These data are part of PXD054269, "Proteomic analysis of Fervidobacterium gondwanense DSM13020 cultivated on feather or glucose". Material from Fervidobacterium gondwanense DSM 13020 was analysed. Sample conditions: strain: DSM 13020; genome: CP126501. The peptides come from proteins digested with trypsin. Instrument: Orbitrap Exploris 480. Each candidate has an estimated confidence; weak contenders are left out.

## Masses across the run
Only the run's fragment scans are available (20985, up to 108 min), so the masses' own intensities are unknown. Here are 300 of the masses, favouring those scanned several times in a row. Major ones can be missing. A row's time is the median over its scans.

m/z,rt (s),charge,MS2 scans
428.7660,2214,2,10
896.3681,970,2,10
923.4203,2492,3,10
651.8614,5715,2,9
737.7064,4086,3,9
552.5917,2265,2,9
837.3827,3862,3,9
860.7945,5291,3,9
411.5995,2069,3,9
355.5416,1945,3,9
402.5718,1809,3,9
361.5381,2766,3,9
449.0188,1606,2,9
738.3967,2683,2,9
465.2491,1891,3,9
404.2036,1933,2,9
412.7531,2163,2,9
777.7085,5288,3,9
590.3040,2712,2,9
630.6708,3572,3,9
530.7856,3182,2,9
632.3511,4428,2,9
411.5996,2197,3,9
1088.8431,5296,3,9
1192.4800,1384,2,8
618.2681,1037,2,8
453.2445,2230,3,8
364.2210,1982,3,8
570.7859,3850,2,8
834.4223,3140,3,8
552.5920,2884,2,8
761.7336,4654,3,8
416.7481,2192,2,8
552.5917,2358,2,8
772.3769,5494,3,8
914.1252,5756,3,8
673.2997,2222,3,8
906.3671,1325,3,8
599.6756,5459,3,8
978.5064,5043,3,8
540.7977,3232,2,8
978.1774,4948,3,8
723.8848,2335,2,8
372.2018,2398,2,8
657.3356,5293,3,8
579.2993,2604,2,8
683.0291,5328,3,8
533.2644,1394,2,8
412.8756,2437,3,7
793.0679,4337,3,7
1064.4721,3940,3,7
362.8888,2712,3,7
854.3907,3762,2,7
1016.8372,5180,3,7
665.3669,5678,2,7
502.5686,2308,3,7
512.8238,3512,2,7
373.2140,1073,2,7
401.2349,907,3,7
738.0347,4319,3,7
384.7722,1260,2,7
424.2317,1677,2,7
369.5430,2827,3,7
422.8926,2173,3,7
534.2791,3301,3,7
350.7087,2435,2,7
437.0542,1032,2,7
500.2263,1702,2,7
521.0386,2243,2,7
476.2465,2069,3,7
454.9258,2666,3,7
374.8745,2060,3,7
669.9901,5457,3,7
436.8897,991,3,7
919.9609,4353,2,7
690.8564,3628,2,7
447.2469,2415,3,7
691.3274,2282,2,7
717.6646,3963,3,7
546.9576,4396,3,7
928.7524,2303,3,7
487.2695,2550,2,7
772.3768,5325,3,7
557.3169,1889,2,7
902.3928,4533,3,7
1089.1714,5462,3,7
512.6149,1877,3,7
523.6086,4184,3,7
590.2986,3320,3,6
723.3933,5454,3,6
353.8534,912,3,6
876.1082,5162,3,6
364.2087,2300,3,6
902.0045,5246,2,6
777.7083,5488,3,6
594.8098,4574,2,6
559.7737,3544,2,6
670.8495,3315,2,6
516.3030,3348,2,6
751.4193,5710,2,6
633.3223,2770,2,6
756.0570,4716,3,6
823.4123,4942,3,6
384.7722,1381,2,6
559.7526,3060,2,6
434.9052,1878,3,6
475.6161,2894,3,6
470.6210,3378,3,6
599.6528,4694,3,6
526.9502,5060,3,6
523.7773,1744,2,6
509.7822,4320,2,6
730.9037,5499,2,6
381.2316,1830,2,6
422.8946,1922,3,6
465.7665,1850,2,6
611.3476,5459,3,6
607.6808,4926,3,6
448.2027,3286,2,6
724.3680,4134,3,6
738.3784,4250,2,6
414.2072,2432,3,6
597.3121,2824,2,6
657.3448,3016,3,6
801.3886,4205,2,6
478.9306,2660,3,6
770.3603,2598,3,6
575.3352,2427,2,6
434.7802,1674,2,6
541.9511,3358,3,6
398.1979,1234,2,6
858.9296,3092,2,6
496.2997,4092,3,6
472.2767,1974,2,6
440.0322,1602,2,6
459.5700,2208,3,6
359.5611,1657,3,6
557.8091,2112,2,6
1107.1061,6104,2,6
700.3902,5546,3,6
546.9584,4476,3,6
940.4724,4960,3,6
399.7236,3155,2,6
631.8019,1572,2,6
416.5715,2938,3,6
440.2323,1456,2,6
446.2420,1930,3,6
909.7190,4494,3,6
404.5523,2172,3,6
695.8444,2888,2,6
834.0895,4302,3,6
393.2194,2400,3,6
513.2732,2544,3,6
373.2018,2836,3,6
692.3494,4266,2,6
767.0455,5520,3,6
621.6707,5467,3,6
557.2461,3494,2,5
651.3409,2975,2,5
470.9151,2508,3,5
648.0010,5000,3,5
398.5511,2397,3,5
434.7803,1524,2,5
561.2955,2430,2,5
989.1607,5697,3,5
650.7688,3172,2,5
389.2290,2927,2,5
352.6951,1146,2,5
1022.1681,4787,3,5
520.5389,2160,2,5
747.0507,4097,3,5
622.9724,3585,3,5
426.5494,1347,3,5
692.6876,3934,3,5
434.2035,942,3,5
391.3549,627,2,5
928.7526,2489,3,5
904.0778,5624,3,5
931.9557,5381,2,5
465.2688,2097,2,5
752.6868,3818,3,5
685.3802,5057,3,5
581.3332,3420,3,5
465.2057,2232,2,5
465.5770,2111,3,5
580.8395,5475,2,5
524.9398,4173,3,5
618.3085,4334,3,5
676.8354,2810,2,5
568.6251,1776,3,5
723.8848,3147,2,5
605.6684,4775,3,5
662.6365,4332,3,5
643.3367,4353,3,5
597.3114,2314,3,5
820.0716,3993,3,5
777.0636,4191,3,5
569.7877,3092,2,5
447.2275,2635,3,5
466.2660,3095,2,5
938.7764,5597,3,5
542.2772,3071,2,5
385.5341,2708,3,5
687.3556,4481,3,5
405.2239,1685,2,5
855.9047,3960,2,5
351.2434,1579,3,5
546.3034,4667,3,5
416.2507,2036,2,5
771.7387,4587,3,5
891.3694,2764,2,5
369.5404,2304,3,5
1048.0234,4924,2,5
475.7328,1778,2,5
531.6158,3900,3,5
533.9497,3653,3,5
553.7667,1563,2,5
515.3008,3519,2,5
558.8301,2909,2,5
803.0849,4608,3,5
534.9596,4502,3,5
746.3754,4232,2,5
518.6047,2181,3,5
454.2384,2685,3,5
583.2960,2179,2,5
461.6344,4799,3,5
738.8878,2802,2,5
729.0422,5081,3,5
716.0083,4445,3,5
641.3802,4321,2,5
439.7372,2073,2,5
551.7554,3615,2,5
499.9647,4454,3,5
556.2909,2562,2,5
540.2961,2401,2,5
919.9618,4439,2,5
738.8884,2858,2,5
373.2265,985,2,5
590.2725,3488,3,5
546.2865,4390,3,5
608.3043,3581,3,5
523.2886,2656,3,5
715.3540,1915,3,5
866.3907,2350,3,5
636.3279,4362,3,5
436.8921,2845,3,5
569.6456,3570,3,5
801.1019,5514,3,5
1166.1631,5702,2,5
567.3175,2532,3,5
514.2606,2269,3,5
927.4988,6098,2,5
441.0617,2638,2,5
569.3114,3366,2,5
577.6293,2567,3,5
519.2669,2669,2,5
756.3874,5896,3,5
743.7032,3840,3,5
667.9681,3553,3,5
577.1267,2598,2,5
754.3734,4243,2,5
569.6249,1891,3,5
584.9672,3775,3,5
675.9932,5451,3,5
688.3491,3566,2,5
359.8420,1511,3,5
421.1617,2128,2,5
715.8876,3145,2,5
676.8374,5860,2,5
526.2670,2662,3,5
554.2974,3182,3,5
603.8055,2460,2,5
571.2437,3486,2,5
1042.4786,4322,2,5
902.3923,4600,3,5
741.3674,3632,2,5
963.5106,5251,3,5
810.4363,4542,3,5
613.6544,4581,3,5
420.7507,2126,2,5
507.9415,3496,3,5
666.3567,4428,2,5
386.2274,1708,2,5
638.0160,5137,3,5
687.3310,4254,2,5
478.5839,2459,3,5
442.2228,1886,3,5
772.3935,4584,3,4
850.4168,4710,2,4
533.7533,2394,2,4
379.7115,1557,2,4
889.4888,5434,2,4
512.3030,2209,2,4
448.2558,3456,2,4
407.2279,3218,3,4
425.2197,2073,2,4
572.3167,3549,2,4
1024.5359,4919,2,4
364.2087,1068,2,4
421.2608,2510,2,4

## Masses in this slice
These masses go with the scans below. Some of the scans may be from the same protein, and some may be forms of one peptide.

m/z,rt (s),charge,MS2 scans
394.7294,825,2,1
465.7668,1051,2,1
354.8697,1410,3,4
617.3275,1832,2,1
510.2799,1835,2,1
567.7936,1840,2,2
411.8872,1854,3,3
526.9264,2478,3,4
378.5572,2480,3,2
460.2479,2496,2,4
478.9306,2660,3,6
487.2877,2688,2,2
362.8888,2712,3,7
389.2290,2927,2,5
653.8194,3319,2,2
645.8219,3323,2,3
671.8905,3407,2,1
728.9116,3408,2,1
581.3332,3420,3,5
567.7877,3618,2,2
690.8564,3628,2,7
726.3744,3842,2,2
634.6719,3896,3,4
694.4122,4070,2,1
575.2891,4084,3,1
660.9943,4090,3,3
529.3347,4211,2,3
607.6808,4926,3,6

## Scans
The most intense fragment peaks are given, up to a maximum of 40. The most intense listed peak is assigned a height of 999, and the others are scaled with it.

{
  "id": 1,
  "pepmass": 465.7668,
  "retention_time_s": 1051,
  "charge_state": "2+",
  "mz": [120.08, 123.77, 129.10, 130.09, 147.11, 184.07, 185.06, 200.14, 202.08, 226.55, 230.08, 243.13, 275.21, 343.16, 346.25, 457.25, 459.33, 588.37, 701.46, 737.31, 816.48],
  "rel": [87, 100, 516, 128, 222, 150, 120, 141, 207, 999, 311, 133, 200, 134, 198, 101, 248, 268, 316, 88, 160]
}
Peak identities:
y1 +K: 147.11
y2 +K: 275.21
y3 +A: 346.25
y4 +L: 459.33
y5 +E: 588.37
y6 +L: 701.46
y7 +D: 816.48
b2 +ND: 230.08
b3 +L: 343.16
y1-H2O: 129.10
y1-NH3: 130.09
a2: 202.08
p-NH3^2+: 457.25
internal AK: 200.14
internal LE: 243.13
Assignment: NDLELAKK (0.99)

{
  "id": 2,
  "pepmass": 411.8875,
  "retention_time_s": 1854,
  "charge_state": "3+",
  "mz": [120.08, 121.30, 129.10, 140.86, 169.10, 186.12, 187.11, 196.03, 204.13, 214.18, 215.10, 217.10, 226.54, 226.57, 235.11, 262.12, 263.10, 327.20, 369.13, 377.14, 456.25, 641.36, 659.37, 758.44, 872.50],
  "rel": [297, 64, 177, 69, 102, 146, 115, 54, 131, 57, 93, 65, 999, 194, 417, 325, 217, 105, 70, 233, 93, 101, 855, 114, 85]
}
Peak identities:
y2 +GK: 204.13
y6: 659.37
y7 +V: 758.44
b2 +VD: 215.10
y1-H2O: 129.10
y2-H2O: 186.12
y6-H2O: 641.36
a2: 187.11
internal PTK: 327.20
internal DFN: 377.14
internal PTKE: 456.25
imm F: 120.08
Assignment: VDFNVPTKEGK (0.99)

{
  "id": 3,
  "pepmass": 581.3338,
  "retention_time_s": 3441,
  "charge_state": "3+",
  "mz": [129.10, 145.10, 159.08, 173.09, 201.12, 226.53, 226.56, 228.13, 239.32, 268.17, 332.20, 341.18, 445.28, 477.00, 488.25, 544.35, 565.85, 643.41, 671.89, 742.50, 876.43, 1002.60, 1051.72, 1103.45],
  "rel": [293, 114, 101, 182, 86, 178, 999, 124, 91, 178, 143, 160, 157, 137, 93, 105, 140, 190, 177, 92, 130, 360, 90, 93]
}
Peak identities:
y4: 332.20
y5 +L: 445.28
y6 +V: 544.35
y7 +V: 643.41
y10 +PYV: 1002.60
y11^2+ +K: 565.85
y13^2+ +PD: 671.89
b2 +AT: 173.09
y1-H2O: 129.10
y2-NH3: 201.12
b3-H2O: 268.17
a2: 145.10
internal LN: 228.13
internal PDK: 341.18
Assignment: ATLNPDKPYVVVLGGAK (0.99)

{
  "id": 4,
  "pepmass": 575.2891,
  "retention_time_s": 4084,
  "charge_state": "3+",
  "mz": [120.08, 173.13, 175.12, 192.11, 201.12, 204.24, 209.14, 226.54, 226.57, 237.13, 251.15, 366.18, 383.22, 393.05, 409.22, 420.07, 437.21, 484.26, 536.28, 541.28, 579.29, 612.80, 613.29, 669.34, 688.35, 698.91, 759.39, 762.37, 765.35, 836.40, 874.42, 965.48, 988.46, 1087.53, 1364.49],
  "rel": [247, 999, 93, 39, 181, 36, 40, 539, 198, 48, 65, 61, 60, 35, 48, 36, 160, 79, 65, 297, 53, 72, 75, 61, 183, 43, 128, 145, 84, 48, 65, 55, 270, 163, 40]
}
Peak identities:
y1 +R: 175.12
y3 +AH: 383.22
y3^2+: 192.11
y4 +T: 484.26
y5 +G: 541.28
y6 +F: 688.35
y7 +A: 759.39
y8 +D: 874.42
y9 +N: 988.46
y10 +V: 1087.53
y11^2+ +H: 612.80
y12^2+ +L: 669.34
y14^2+ +AD: 762.37
b2 +SL: 201.12
b9: 965.48
a2: 173.13
internal HV-CO: 209.14
internal HV: 237.13
internal LH: 251.15
internal DLH: 366.18
internal ADLH: 437.21
imm F: 120.08
Assignment: SLADLHVNDAFGTAHR (0.99)

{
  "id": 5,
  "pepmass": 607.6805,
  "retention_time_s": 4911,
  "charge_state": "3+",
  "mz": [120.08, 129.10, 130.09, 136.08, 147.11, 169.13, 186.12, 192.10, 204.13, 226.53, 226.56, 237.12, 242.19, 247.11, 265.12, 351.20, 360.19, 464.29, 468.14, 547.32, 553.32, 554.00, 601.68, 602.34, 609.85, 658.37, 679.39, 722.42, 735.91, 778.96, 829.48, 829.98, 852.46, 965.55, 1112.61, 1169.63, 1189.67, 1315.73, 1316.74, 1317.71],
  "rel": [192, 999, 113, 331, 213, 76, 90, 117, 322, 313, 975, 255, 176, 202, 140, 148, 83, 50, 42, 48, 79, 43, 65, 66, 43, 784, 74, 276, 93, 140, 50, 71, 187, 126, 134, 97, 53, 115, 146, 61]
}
Peak identities:
y1 +K: 147.11
y2 +G: 204.13
y3 +F: 351.20
y4 +L: 464.29
y11^2+: 609.85
y12 +P: 1315.73
y12^2+: 658.37
y13^2+ +K: 722.42
y14^2+ +L: 778.96
y15^2+ +T: 829.48
y15^3+: 553.32
b2 +YT: 265.12
b12^2+: 679.39
b13^2+ +L: 735.91
y1-H2O: 129.10
y1-NH3: 130.09
y2-H2O: 186.12
b2-H2O: 247.11
b3-H2O: 360.19
a2: 237.12
p-H2O^3+: 601.68
internal LK: 242.19
imm F: 120.08
imm Y: 136.08
y15^2+ 13C: 829.98
y12 13C: 1316.74
Assignment: YTLKPVADRLAELFGK (0.99)

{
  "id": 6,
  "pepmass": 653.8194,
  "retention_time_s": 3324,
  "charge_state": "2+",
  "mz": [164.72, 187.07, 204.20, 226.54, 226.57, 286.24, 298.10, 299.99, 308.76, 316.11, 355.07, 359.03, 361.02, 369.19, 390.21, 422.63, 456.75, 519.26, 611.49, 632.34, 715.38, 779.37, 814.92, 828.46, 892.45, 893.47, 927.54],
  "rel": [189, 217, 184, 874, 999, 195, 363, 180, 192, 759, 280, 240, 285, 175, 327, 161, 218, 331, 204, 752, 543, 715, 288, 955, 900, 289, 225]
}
Peak identities:
y3 +NTR: 390.21
y4 +E: 519.26
y5 +L: 632.34
y6 +M[Oxidation]: 779.37
y7 +L: 892.45
b2 +EG: 187.07
b3 +E: 316.11
y6-CH4SO: 715.38
y7-CH4SO: 828.46
b3-H2O: 298.10
Assignment: EGEVLM[Oxidation]LENTR (0.99)

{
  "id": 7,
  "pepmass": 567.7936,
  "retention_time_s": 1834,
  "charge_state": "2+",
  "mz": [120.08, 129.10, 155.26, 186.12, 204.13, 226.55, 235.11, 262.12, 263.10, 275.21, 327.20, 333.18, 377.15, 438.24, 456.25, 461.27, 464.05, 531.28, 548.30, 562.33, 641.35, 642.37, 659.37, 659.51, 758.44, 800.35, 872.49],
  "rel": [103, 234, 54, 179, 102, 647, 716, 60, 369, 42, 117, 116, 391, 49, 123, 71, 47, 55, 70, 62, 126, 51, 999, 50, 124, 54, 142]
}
Compared with scan 2, the neutral mass is about 99.07 Da lighter. Shared peaks include that scan's y2, y6 and y7.
Peak identities:
y2 +GK: 204.13
y3 +E: 333.18
y4 +K: 461.27
y5 +T: 562.33
y6 +P: 659.37
y7 +V: 758.44
y8 +N: 872.49
b2 +DF: 263.10
b3 +N: 377.15
y1-H2O: 129.10
y2-H2O: 186.12
y6-H2O: 641.35
a2: 235.11
internal FN: 262.12
internal PTK: 327.20
internal PTKE: 456.25
imm F: 120.08
Assignment: DFNVPTKEGK (0.99)

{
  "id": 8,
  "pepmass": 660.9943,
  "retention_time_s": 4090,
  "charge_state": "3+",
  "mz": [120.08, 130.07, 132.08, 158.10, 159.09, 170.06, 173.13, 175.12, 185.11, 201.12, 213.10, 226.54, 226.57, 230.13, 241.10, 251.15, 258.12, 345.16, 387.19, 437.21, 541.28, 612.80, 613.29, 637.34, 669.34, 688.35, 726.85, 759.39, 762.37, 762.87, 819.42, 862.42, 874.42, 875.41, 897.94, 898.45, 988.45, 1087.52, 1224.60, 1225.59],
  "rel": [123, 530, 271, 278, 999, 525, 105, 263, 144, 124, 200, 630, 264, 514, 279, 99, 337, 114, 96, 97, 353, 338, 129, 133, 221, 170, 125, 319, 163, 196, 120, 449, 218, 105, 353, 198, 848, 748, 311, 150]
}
Compared with scan 4, this peptide measures about 257.12 Da heavier. Shared peaks include that scan's y6, y7, y8, y9, y10, y11^2+, y12^2+ and y14^2+.
Peak identities:
y1 +R: 175.12
y5: 541.28
y6 +F: 688.35
y7 +A: 759.39
y8 +D: 874.42
y9 +N: 988.45
y10 +V: 1087.52
y11 +H: 1224.60
y11^2+: 612.80
y12^2+ +L: 669.34
y13^2+ +D: 726.85
y14^2+ +A: 762.37
y16^2+ +SL: 862.42
y17^2+ +A: 897.94
b2 +WA: 258.12
b3 +S: 345.16
a2: 230.13
internal SL-CO: 173.13
internal SL: 201.12
internal LH: 251.15
internal SLAD: 387.19
internal ADLH: 437.21
imm F: 120.08
imm W: 159.09
y14^2+ 13C: 762.87
Assignment: WASLADLHVNDAFGTAHR (0.99)

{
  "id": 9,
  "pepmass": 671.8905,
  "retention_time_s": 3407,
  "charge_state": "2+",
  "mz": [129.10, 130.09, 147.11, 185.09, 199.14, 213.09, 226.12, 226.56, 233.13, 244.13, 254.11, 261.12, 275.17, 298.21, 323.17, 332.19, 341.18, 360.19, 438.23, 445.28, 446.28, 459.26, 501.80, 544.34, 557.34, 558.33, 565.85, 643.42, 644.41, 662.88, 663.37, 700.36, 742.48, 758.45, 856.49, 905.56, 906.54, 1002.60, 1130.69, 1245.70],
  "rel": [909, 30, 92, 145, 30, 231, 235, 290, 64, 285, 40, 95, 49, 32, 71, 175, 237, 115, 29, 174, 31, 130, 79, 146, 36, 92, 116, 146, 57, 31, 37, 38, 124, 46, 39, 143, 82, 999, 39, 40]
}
Relative to scan 3, the neutral mass is about 399.21 Da lighter. Recurring here: that scan's y4, y5, y6, y7, y10 and y11^2+.
Peak identities:
y1 +K: 147.11
y3 +GA: 275.17
y4 +G: 332.19
y5 +L: 445.28
y6 +V: 544.34
y7 +V: 643.42
y8 +V: 742.48
y9 +Y: 905.56
y10 +P: 1002.60
y10^2+: 501.80
y11 +K: 1130.69
y11^2+: 565.85
y12 +D: 1245.70
b2 +PD: 213.09
b3 +K: 341.18
b4 +P: 438.23
b6 +YV: 700.36
y1-H2O: 129.10
y1-NH3: 130.09
y11-NH3^2+: 557.34
b3-H2O: 323.17
a2: 185.09
p-H2O^2+: 662.88
p-NH3^2+: 663.37
internal VV: 199.14
internal PY-CO: 233.13
internal DK: 244.13
internal PY: 261.12
internal VVV: 298.21
internal PYVV: 459.26
internal PYVVV: 558.33
Assignment: PDKPYVVVLGGAK (0.99)

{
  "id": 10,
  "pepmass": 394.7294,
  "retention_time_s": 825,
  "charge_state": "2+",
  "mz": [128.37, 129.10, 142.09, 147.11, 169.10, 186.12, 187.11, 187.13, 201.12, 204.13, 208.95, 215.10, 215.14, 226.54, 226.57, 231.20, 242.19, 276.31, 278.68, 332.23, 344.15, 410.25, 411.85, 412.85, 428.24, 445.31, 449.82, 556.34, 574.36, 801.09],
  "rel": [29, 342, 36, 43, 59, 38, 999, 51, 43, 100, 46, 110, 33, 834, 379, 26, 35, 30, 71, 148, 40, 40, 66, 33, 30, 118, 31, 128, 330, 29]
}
Peak identities:
y1 +K: 147.11
y2 +G: 204.13
y3 +K: 332.23
y4 +L: 445.31
y5 +E: 574.36
b2 +DV: 215.10
b3 +E: 344.15
y1-H2O: 129.10
y2-H2O: 186.12
y5-H2O: 556.34
y5-H2O^2+: 278.68
a2: 187.11
internal LK: 242.19
Assignment: DVELKGK (0.99)

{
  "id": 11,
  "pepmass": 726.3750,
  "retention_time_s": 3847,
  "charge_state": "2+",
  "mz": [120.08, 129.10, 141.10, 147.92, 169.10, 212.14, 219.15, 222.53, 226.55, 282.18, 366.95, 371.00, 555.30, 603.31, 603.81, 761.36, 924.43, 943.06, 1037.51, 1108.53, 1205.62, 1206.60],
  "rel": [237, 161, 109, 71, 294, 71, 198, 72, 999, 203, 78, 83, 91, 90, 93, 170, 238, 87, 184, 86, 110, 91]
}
Peak identities:
y7: 761.36
y8 +Y: 924.43
y9 +L: 1037.51
y10 +A: 1108.53
y11 +P: 1205.62
y11^2+: 603.31
a2: 219.15
internal PAL: 282.18
imm F: 120.08
Assignment: FVPALYGEEVEKA (0.90)

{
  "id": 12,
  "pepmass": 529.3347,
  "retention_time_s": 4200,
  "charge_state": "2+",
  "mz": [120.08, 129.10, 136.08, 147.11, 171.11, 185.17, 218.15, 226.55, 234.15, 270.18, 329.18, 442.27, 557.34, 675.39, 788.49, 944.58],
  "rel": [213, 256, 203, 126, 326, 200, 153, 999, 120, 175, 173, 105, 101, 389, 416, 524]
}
Peak identities:
y1 +K: 147.11
y2 +S: 234.15
y7: 788.49
y9 +GV: 944.58
b2 +IG: 171.11
b3 +V: 270.18
y1-H2O: 129.10
internal ITN: 329.18
internal ITNL: 442.27
Assignment: IGVITNLLSK (0.99)

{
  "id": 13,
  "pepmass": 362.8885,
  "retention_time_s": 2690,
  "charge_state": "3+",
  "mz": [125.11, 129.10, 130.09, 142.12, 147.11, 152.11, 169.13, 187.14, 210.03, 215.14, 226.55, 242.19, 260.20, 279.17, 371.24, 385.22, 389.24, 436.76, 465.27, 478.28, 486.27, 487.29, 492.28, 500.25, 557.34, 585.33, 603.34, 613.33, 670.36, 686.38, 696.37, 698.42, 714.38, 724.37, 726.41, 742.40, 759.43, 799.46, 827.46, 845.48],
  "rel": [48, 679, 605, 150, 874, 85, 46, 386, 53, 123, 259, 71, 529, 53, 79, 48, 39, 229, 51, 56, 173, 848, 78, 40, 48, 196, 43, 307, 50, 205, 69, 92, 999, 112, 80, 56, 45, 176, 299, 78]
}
Peak identities:
y1 +K: 147.11
y2 +L: 260.20
y3 +E: 389.24
y5 +DV: 603.34
y6 +R: 759.43
y7^2+ +I: 436.76
y8^2+ +T: 487.29
b2 +LT: 215.14
b6: 698.42
b7 +E: 827.46
y1-H2O: 129.10
y1-NH3: 130.09
y2-H2O: 242.19
y6-NH3: 742.40
y8-H2O^2+: 478.28
a2: 187.14
a7: 799.46
internal IRD: 385.22
internal TIRD: 486.27
internal RDVE: 500.25
Assignment: LTIRDVELK (0.99)

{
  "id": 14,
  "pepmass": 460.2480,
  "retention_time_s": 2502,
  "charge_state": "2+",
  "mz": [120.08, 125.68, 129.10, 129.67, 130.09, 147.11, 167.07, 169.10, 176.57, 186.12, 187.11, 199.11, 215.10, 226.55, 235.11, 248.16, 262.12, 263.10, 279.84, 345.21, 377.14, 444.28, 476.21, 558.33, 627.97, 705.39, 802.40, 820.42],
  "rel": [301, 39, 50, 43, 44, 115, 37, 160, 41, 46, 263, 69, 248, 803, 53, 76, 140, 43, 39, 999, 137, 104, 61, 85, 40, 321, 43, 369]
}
Against scan 2, this peptide measures about 314.16 Da lighter. The peaks in common include that scan's b2. Shifted by that mass: that scan's y6 to 345.21 (y3 here), y7 to 444.28 (y4 here).
Peak identities:
y1 +K: 147.11
y2 +T: 248.16
y3 +P: 345.21
y4 +V: 444.28
y5 +N: 558.33
y6 +F: 705.39
y7 +D: 820.42
b2 +VD: 215.10
b4 +FN: 476.21
y1-H2O: 129.10
y1-NH3: 130.09
a2: 187.11
internal PT: 199.11
internal DF-CO: 235.11
internal FN: 262.12
internal DF: 263.10
internal DFN: 377.14
imm F: 120.08
Assignment: VDFNVPTK (0.99)

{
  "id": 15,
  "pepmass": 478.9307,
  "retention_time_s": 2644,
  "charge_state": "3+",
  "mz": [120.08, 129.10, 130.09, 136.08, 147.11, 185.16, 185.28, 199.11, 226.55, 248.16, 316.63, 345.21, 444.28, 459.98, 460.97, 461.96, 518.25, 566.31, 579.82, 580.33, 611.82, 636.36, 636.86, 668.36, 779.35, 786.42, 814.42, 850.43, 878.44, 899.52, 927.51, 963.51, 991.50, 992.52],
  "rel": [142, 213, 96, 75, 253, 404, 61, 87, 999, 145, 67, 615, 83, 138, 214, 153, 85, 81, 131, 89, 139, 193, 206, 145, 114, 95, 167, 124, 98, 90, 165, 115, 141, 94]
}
Against scan 14, the neutral mass is about 515.29 Da heavier. Shared peaks include scan 14's y1, y2, y3 and y4. Moved by the same mass: that scan's b4 to 991.50 (b8 here).
Peak identities:
y1 +K: 147.11
y2 +T: 248.16
y3 +P: 345.21
y4 +V: 444.28
y10^2+: 611.82
y11^2+ +I: 668.36
b8: 991.50
y1-H2O: 129.10
y1-NH3: 130.09
y10-CH4SO^2+: 579.82
y11-CH4SO^2+: 636.36
b8-CH4SO: 927.51
a2: 185.16
a8: 963.51
imm F: 120.08
y11-CH4SO^2+ 13C: 636.86
Assignment: VIM[Oxidation]RVDFNVPTK (0.99)

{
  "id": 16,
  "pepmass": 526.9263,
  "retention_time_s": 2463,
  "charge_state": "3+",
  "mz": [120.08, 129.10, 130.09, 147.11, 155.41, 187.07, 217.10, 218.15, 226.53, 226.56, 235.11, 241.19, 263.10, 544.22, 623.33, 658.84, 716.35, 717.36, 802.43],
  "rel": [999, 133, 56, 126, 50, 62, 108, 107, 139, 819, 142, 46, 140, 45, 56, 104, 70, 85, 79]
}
Peak identities:
y1 +K: 147.11
y2 +A: 218.15
y7: 802.43
y11^2+: 623.33
y12^2+ +A: 658.84
y13^2+ +D: 716.35
b2 +FD: 263.10
y1-H2O: 129.10
y1-NH3: 130.09
a2: 235.11
internal DA: 187.07
imm F: 120.08
Assignment: FDAGEEKNDLELAK (0.90)

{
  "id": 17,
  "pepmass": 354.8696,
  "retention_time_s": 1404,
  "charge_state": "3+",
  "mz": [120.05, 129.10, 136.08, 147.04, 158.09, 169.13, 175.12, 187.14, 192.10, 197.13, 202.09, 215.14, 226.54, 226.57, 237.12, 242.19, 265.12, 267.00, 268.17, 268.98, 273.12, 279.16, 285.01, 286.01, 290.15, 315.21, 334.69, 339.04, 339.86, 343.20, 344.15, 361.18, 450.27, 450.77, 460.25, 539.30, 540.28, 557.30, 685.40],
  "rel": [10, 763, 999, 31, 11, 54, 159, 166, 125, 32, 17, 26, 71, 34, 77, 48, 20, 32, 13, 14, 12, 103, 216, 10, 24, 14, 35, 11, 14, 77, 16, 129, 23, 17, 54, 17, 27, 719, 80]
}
Relative to scan 5, this peptide measures about 758.43 Da lighter. The peaks in common include that scan's b2. Shifted by that mass, divided by the ion's charge: that scan's y12 to 557.30 (y5 here), y12^2+ to 279.16 (y5^2+ here), y13^2+ to 343.20 (y6^2+ here), y15^2+ to 450.27 (y8^2+ here).
Peak identities:
y1 +R: 175.12
y2 +D: 290.15
y3 +A: 361.18
y4 +V: 460.25
y5 +P: 557.30
y5^2+: 279.16
y6 +K: 685.40
y6^2+: 343.20
y8^2+ +TL: 450.27
b2 +YT: 265.12
y1-NH3: 158.09
y2-NH3: 273.12
y3-NH3: 344.15
y5-H2O: 539.30
y5-NH3: 540.28
y6-NH3^2+: 334.69
a2: 237.12
internal PV-CO: 169.13
internal TL-CO: 187.14
internal PV: 197.13
internal TL: 215.14
internal LK: 242.19
internal PVA: 268.17
imm Y: 136.08
Assignment: YTLKPVADR (0.99)

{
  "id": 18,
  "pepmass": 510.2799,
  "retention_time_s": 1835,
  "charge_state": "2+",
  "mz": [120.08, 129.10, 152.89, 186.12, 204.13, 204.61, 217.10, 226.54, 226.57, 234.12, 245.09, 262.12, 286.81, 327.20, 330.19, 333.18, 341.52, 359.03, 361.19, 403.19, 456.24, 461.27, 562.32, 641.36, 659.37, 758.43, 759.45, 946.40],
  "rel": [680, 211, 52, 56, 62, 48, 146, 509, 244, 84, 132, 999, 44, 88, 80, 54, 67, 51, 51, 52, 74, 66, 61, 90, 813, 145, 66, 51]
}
Against scan 7, the neutral mass is about 115.03 Da lighter. Shared peaks include scan 7's y2, y3, y4, y5, y6 and y7. Moved by the same mass: that scan's b3 to 262.12 (b2 here).
Peak identities:
y2 +GK: 204.13
y3 +E: 333.18
y4 +K: 461.27
y5 +T: 562.32
y6 +P: 659.37
y6^2+: 330.19
y7 +V: 758.43
b2 +FN: 262.12
b3 +V: 361.19
y1-H2O: 129.10
y2-H2O: 186.12
y6-H2O: 641.36
b2-NH3: 245.09
a2: 234.12
internal PTK: 327.20
internal PTKE: 456.24
imm F: 120.08
Assignment: FNVPTKEGK (0.99)

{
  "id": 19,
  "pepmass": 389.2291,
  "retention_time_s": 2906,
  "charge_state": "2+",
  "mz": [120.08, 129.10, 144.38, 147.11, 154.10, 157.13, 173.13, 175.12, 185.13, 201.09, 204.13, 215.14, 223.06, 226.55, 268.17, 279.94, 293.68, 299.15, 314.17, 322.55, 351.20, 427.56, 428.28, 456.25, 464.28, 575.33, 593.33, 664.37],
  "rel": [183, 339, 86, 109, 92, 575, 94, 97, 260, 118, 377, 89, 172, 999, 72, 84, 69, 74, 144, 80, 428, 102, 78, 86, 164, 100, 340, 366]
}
Relative to scan 5, the neutral mass is about 1043.58 Da lighter. Recurring here: scan 5's y1, y2, y3 and y4.
Peak identities:
y1 +K: 147.11
y2 +G: 204.13
y3 +F: 351.20
y4 +L: 464.28
y5 +E: 593.33
y6 +A: 664.37
b2 +LA: 185.13
b3 +E: 314.17
y1-H2O: 129.10
a2: 157.13
internal AE: 201.09
imm F: 120.08
Assignment: LAELFGK (0.98)

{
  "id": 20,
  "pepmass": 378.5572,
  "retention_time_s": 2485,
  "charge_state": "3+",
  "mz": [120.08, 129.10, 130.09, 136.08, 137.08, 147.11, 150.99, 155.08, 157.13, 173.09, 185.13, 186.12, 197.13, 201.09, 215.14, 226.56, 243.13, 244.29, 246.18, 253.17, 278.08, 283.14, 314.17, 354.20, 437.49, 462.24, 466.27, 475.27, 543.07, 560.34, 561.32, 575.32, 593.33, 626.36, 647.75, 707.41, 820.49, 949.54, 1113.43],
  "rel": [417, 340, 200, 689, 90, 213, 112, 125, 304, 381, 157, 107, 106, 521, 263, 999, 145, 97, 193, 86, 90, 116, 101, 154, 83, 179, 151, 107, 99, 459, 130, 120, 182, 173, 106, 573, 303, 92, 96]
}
Against scan 19, this peptide measures about 356.21 Da heavier. Shared peaks include that scan's b2, b3 and y1. Shifted by that mass: that scan's y2 to 560.34 (y5 here), y3 to 707.41 (y6 here), y4 to 820.49 (y7 here), y5 to 949.54 (y8 here).
Peak identities:
y1 +K: 147.11
y2 +V: 246.18
y5 +GKE: 560.34
y6 +F: 707.41
y6^2+: 354.20
y7 +L: 820.49
y8 +E: 949.54
y8^2+: 475.27
b2 +LA: 185.13
b3 +E: 314.17
y1-H2O: 129.10
y1-NH3: 130.09
y8-H2O^2+: 466.27
a2: 157.13
internal FGKE: 462.24
imm F: 120.08
Assignment: LAELFGKEVK (0.99)

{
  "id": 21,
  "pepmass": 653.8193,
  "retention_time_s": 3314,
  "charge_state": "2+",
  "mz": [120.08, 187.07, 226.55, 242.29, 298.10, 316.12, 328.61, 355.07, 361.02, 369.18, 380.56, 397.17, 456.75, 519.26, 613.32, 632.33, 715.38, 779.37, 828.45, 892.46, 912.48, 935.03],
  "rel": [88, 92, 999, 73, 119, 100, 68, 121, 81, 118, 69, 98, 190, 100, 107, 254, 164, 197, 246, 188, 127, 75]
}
Same precursor as scan 6 and at about the same time. The peaks in common include scan 6's b2, b3, y4, y5, y6 and y7.
Peak identities:
y4: 519.26
y5 +L: 632.33
y6 +M[Oxidation]: 779.37
y7 +L: 892.46
b2 +EG: 187.07
b3 +E: 316.12
y6-CH4SO: 715.38
y7-CH4SO: 828.45
b3-H2O: 298.10
b4-H2O: 397.17
Assignment: EGEVLM[Oxidation]LENTR (0.99)

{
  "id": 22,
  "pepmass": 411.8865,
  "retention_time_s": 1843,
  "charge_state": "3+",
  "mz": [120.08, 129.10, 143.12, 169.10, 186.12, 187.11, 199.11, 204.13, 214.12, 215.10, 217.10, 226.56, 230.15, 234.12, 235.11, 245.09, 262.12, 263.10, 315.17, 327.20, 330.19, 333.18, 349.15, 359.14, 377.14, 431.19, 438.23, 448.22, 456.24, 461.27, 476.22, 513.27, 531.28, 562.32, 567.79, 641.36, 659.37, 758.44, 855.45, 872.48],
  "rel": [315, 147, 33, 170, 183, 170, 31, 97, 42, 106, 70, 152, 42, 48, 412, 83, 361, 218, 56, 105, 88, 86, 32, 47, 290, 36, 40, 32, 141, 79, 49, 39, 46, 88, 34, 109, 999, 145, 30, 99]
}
Same precursor as scan 2 and at about the same time. Recurring here: scan 2's b2, y2, y6 and y7.
Peak identities:
y2 +GK: 204.13
y3 +E: 333.18
y4 +K: 461.27
y5 +T: 562.32
y6 +P: 659.37
y6^2+: 330.19
y7 +V: 758.44
y8 +N: 872.48
y10^2+ +DF: 567.79
b2 +VD: 215.10
b4 +FN: 476.22
y1-H2O: 129.10
y2-H2O: 186.12
y3-H2O: 315.17
y6-H2O: 641.36
y8-NH3: 855.45
a2: 187.11
a4: 448.22
internal PT: 199.11
internal NV: 214.12
internal TK: 230.15
internal FN-CO: 234.12
internal DF-CO: 235.11
internal FN: 262.12
internal DF: 263.10
internal PTK: 327.20
internal DFN: 377.14
internal PTKE: 456.24
internal PTKEG: 513.27
imm F: 120.08
Assignment: VDFNVPTKEGK (0.99)

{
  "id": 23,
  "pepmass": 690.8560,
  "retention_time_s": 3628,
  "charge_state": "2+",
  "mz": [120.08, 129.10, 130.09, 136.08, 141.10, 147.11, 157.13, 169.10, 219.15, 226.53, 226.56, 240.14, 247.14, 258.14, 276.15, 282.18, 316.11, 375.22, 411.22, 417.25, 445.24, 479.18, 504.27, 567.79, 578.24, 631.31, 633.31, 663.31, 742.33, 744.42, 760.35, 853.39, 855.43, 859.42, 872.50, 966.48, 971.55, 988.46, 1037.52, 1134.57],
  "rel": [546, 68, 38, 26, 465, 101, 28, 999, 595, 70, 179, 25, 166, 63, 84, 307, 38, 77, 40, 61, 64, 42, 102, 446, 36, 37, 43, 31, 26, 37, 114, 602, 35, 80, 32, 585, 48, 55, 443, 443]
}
Relative to scan 11, this peptide measures about 71.04 Da lighter. Shifted by that mass, divided by the ion's charge: that scan's y8 to 853.39 (y7 here), y9 to 966.48 (y8 here), y10 to 1037.52 (y9 here), y11 to 1134.57 (y10 here), y11^2+ to 567.79 (y10^2+ here).
Peak identities:
y1 +K: 147.11
y2 +E: 276.15
y3 +V: 375.22
y4 +E: 504.27
y5 +E: 633.31
y7 +YG: 853.39
y8 +L: 966.48
y9 +A: 1037.52
y10 +P: 1134.57
y10^2+: 567.79
b2 +FV: 247.14
y1-H2O: 129.10
y1-NH3: 130.09
y2-H2O: 258.14
a2: 219.15
internal PA-CO: 141.10
internal PA: 169.10
internal PAL: 282.18
internal GEE: 316.11
internal PALY: 445.24
internal YGEE: 479.18
internal PALYGE: 631.31
imm F: 120.08
imm Y: 136.08
Assignment: FVPALYGEEVEK (0.99)

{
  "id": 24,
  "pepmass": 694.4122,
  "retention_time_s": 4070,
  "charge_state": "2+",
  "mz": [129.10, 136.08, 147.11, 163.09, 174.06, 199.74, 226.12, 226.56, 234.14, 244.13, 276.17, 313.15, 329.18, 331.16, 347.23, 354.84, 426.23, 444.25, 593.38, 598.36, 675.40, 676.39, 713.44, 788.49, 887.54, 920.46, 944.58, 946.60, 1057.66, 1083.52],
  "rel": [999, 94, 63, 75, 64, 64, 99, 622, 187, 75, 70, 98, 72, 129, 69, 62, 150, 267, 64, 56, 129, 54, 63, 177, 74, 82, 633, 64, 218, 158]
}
Against scan 12, this peptide measures about 330.15 Da heavier. Recurring here: that scan's y1, y2, y7 and y9.
Peak identities:
y1 +K: 147.11
y2 +S: 234.14
y3 +L: 347.23
y6 +TNL: 675.40
y7 +I: 788.49
y9 +GV: 944.58
y10 +I: 1057.66
y11^2+ +K: 593.38
b3 +SDK: 331.16
b4 +I: 444.25
y1-H2O: 129.10
b3-H2O: 313.15
b4-H2O: 426.23
internal DK: 244.13
internal ITN: 329.18
Assignment: SDKIGVITNLLSK (0.99)

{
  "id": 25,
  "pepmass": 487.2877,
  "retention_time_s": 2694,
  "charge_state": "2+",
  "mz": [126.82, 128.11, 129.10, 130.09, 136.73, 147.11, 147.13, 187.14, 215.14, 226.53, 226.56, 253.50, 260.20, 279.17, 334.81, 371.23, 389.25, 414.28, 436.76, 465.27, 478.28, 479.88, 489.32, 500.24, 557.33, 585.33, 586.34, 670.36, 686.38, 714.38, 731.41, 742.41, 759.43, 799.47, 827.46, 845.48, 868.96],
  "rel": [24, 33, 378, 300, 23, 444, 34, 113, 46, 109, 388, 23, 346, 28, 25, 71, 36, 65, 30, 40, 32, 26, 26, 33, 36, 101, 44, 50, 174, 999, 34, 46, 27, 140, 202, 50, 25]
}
Against scan 13, the neutral mass is about 113.08 Da lighter. Shared peaks include scan 13's y1, y2, y6 and y7^2+. Shifted by that mass: scan 13's b6 to 585.33 (b5 here), b7 to 714.38 (b6 here).
Peak identities:
y1 +K: 147.11
y2 +L: 260.20
y6: 759.43
y7^2+ +I: 436.76
b2 +TI: 215.14
b3 +R: 371.23
b5 +DV: 585.33
b6 +E: 714.38
b7 +L: 827.46
y1-H2O: 129.10
y1-NH3: 130.09
y6-NH3: 742.41
a2: 187.14
a6: 686.38
a7: 799.47
p-H2O^2+: 478.28
internal RDVE: 500.24
Assignment: TIRDVELK (0.99)

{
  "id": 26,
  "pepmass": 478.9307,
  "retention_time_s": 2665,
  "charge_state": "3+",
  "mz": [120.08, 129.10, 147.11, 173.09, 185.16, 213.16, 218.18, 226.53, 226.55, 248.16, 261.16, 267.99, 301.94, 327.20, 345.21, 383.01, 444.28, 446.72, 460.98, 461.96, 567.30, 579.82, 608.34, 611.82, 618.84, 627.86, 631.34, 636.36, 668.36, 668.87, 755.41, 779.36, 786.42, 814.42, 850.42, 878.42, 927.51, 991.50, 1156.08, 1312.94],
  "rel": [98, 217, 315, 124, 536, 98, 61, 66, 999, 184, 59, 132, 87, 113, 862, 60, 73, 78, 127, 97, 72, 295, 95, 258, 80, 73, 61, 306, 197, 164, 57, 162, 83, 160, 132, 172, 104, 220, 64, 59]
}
The same precursor as scan 15 and at about the same time. The peaks in common include that scan's b8, y1, y2, y3, y4, y10^2+ and y11^2+.
Peak identities:
y1 +K: 147.11
y2 +T: 248.16
y3 +P: 345.21
y4 +V: 444.28
y10^2+: 611.82
y11^2+ +I: 668.36
b2 +VI: 213.16
b8: 991.50
y1-H2O: 129.10
y3-H2O: 327.20
y10-CH4SO^2+: 579.82
y11-CH4SO^2+: 636.36
b8-CH4SO: 927.51
a2: 185.16
imm F: 120.08
Assignment: VIM[Oxidation]RVDFNVPTK (0.99)

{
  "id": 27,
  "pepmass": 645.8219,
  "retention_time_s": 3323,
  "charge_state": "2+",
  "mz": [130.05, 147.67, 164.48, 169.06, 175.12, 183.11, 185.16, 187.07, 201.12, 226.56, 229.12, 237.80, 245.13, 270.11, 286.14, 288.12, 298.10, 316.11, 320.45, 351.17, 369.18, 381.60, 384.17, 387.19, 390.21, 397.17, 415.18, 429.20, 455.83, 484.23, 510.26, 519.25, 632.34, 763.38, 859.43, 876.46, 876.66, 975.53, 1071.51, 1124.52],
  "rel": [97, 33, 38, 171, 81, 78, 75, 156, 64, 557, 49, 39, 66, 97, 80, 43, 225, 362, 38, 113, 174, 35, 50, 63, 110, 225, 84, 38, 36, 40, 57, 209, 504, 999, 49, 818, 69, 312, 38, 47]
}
Relative to scan 21, this peptide measures about 15.99 Da lighter. The peaks in common include scan 21's b2, b3, y4 and y5. Shifted by that mass: scan 21's y6 to 763.38, y7 to 876.46.
Peak identities:
y1 +R: 175.12
y3 +NT: 390.21
y4 +E: 519.25
y5 +L: 632.34
y6 +M: 763.38
y7 +L: 876.46
y8 +V: 975.53
b2 +EG: 187.07
b3 +E: 316.11
b4 +V: 415.18
y7-NH3: 859.43
b2-H2O: 169.06
b3-H2O: 298.10
b4-H2O: 397.17
b5-H2O: 510.26
a3: 288.12
a4: 387.19
internal EV-CO: 201.12
internal EV: 229.12
internal LM: 245.13
internal GEV: 286.14
Assignment: EGEVLMLENTR (0.99)

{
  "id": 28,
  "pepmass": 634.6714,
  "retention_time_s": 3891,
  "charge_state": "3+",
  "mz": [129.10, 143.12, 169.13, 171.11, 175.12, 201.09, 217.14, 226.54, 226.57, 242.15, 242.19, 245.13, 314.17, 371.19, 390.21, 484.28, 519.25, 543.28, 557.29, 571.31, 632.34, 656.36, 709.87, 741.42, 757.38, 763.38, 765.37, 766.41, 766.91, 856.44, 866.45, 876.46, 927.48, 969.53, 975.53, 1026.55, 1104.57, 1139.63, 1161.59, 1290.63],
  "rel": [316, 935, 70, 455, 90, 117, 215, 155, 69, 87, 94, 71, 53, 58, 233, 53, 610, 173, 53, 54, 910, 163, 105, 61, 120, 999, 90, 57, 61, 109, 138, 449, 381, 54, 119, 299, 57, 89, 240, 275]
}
Against scan 27, the neutral mass is about 611.36 Da heavier. The peaks in common include scan 27's y1, y3, y4, y5, y6, y7 and y8. Moved by the same mass: that scan's b3 to 927.48 (b9 here), b4 to 1026.55 (b10 here).
Peak identities:
y1 +R: 175.12
y3 +NT: 390.21
y4 +E: 519.25
y5 +L: 632.34
y6 +M: 763.38
y7 +L: 876.46
y8 +V: 975.53
y9 +E: 1104.57
y10 +G: 1161.59
y11 +E: 1290.63
y12^2+ +K: 709.87
y13^2+ +L: 766.41
y15^2+ +AE: 866.45
b2 +AV: 171.11
b3 +A: 242.15
b4 +E: 371.19
b5 +L: 484.28
b7 +KE: 741.42
b9 +GE: 927.48
b10 +V: 1026.55
b11 +L: 1139.63
a2: 143.12
internal AE: 201.09
internal LM-CO: 217.14
internal LK: 242.19
internal LM: 245.13
internal AEL: 314.17
y13^2+ 13C: 766.91
Assignment: AVAELKEGEVLMLENTR (0.99)

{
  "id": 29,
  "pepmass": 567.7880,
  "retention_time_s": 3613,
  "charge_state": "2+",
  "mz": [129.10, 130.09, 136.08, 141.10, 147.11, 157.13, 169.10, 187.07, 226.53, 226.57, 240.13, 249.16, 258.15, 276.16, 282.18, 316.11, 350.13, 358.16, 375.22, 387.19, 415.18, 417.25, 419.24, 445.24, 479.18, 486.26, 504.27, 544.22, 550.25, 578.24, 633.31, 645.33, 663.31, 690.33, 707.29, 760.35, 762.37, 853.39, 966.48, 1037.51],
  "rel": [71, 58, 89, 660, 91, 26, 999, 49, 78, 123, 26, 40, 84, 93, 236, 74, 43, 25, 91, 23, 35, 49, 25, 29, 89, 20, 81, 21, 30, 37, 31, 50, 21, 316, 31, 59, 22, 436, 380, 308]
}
Relative to scan 23, the neutral mass is about 246.14 Da lighter. Recurring here: that scan's y1, y2, y3, y4, y5, y7, y8 and y9.
Peak identities:
y1 +K: 147.11
y2 +E: 276.16
y3 +V: 375.22
y4 +E: 504.27
y5 +E: 633.31
y6 +G: 690.33
y7 +Y: 853.39
y8 +L: 966.48
y9 +A: 1037.51
b2 +PA: 169.10
b3 +L: 282.18
b4 +Y: 445.24
b7 +GEE: 760.35
y1-H2O: 129.10
y1-NH3: 130.09
y2-H2O: 258.15
y4-H2O: 486.26
a2: 141.10
a4: 417.25
internal GE: 187.07
internal GEE: 316.11
internal YGE: 350.13
internal EEV: 358.16
internal GEEV: 415.18
internal YGEE: 479.18
imm Y: 136.08
Assignment: PALYGEEVEK (0.99)

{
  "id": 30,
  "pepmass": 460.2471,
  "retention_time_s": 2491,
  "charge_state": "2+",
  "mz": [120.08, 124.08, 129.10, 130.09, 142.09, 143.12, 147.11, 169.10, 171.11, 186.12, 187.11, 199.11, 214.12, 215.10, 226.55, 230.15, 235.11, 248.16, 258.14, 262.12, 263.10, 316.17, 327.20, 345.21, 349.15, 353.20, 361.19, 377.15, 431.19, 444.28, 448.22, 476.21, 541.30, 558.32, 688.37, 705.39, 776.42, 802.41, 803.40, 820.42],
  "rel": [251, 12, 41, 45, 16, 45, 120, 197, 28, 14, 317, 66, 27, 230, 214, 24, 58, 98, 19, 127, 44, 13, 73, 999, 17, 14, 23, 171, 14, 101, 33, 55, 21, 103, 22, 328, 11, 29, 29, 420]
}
The same precursor as scan 14 and at about the same time. Shared peaks include that scan's b4, y1, y2, y3, y4, y5, y6 and y7.
Peak identities:
y1 +K: 147.11
y2 +T: 248.16
y3 +P: 345.21
y4 +V: 444.28
y5 +N: 558.32
y6 +F: 705.39
y6^2+: 353.20
y7 +D: 820.42
b2 +VD: 215.10
b4 +FN: 476.21
y1-H2O: 129.10
y1-NH3: 130.09
y2-H2O: 230.15
y3-H2O: 327.20
y5-NH3: 541.30
y6-NH3: 688.37
y7-H2O: 802.41
y7-NH3: 803.40
a2: 187.11
a4: 448.22
internal PT-CO: 171.11
internal NV-CO: 186.12
internal PT: 199.11
internal NV: 214.12
internal DF-CO: 235.11
internal FN: 262.12
internal DF: 263.10
internal FNV: 361.19
internal DFN: 377.15
imm F: 120.08
Assignment: VDFNVPTK (0.99)

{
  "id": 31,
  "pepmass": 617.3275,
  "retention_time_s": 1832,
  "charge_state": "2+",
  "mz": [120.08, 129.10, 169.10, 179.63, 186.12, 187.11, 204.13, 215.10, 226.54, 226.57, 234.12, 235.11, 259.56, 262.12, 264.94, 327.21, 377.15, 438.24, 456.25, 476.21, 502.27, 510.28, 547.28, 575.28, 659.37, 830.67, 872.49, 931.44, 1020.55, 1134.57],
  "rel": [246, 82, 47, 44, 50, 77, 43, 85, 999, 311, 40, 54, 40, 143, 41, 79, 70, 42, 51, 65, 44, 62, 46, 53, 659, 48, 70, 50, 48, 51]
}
The same neutral mass as scan 2, at another charge and at about the same time. Shared peaks include scan 2's b2, y2 and y6.
Peak identities:
y2 +GK: 204.13
y6: 659.37
y8 +NV: 872.49
y9^2+ +F: 510.28
y10 +D: 1134.57
b2 +VD: 215.10
b4 +FN: 476.21
b5 +V: 575.28
y1-H2O: 129.10
y2-H2O: 186.12
a2: 187.11
internal PTK: 327.21
internal DFN: 377.15
imm F: 120.08
Assignment: VDFNVPTKEGK (0.99)

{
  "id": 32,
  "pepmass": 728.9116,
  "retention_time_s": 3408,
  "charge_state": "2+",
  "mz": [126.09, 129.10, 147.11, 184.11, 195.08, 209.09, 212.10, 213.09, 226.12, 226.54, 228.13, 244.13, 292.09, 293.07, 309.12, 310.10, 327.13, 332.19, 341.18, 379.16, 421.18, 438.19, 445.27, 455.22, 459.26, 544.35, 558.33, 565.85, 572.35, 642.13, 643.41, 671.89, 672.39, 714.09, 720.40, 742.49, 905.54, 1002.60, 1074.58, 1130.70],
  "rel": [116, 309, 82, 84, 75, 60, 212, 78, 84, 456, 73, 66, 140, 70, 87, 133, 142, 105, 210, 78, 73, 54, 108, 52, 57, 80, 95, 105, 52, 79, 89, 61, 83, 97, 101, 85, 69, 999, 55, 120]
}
Against scan 9, the neutral mass is about 114.04 Da heavier. The peaks in common include scan 9's y4, y5, y6, y7, y8, y10, y11 and y11^2+. Shifted by that mass: scan 9's b2 to 327.13 (b3 here), b3 to 455.22 (b4 here).
Peak identities:
y1 +K: 147.11
y4 +GGA: 332.19
y5 +L: 445.27
y6 +V: 544.35
y7 +V: 643.41
y8 +V: 742.49
y9 +Y: 905.54
y10 +P: 1002.60
y11 +K: 1130.70
y11^2+: 565.85
y13^2+ +PD: 671.89
b2 +NP: 212.10
b3 +D: 327.13
b4 +K: 455.22
y1-H2O: 129.10
b2-NH3: 195.08
b3-H2O: 309.12
b3-NH3: 310.10
b4-NH3: 438.19
a2: 184.11
p-NH3^2+: 720.40
internal PD: 213.09
internal LGG: 228.13
internal DK: 244.13
internal PDK: 341.18
internal PYVV: 459.26
internal PYVVV: 558.33
y13^2+ 13C: 672.39
Assignment: NPDKPYVVVLGGAK (0.99)

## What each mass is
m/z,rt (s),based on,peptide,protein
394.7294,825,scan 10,DVELKGK,pgk
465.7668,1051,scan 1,NDLELAKK,pgk
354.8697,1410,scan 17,YTLKPVADR,pgk
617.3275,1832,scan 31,VDFNVPTKEGK,pgk
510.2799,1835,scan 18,FNVPTKEGK,pgk
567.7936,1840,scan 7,DFNVPTKEGK,pgk
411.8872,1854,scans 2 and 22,VDFNVPTKEGK,pgk
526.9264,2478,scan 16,FDAGEEKNDLELAK,pgk
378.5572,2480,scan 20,LAELFGKEVK,pgk
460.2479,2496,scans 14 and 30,VDFNVPTK,pgk
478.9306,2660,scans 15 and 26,VIM[Oxidation]RVDFNVPTK,pgk
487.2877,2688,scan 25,TIRDVELK,pgk
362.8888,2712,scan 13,LTIRDVELK,pgk
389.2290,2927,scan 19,LAELFGK,pgk
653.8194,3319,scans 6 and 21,EGEVLM[Oxidation]LENTR,pgk
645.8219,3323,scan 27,EGEVLMLENTR,pgk
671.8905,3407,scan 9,PDKPYVVVLGGAK,pgk
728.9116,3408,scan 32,NPDKPYVVVLGGAK,pgk
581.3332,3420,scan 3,ATLNPDKPYVVVLGGAK,pgk
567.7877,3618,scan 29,PALYGEEVEK,pgk
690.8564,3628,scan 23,FVPALYGEEVEK,pgk
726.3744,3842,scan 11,FVPALYGEEVEKA,pgk
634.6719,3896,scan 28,AVAELKEGEVLMLENTR,pgk
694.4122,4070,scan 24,SDKIGVITNLLSK,pgk
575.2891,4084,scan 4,SLADLHVNDAFGTAHR,pgk
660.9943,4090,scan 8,WASLADLHVNDAFGTAHR,pgk
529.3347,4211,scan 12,IGVITNLLSK,pgk
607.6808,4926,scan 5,YTLKPVADRLAELFGK,pgk

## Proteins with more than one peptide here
- Scans 1, 2, 3, 4, 5, 6, 7, 8, 9, 10, 11, 12, 13, 14, 15, 16, 17, 18, 19, 20, 21, 22, 23, 24, 25, 26, 27, 28, 29, 30, 31 and 32: 26 peptides of Phosphoglycerate kinase (pgk, A0A1M7T5Y9). These scans cover residues 4-14, 16-30, 71-151, 181-197 and 199-211 of its 399 residues.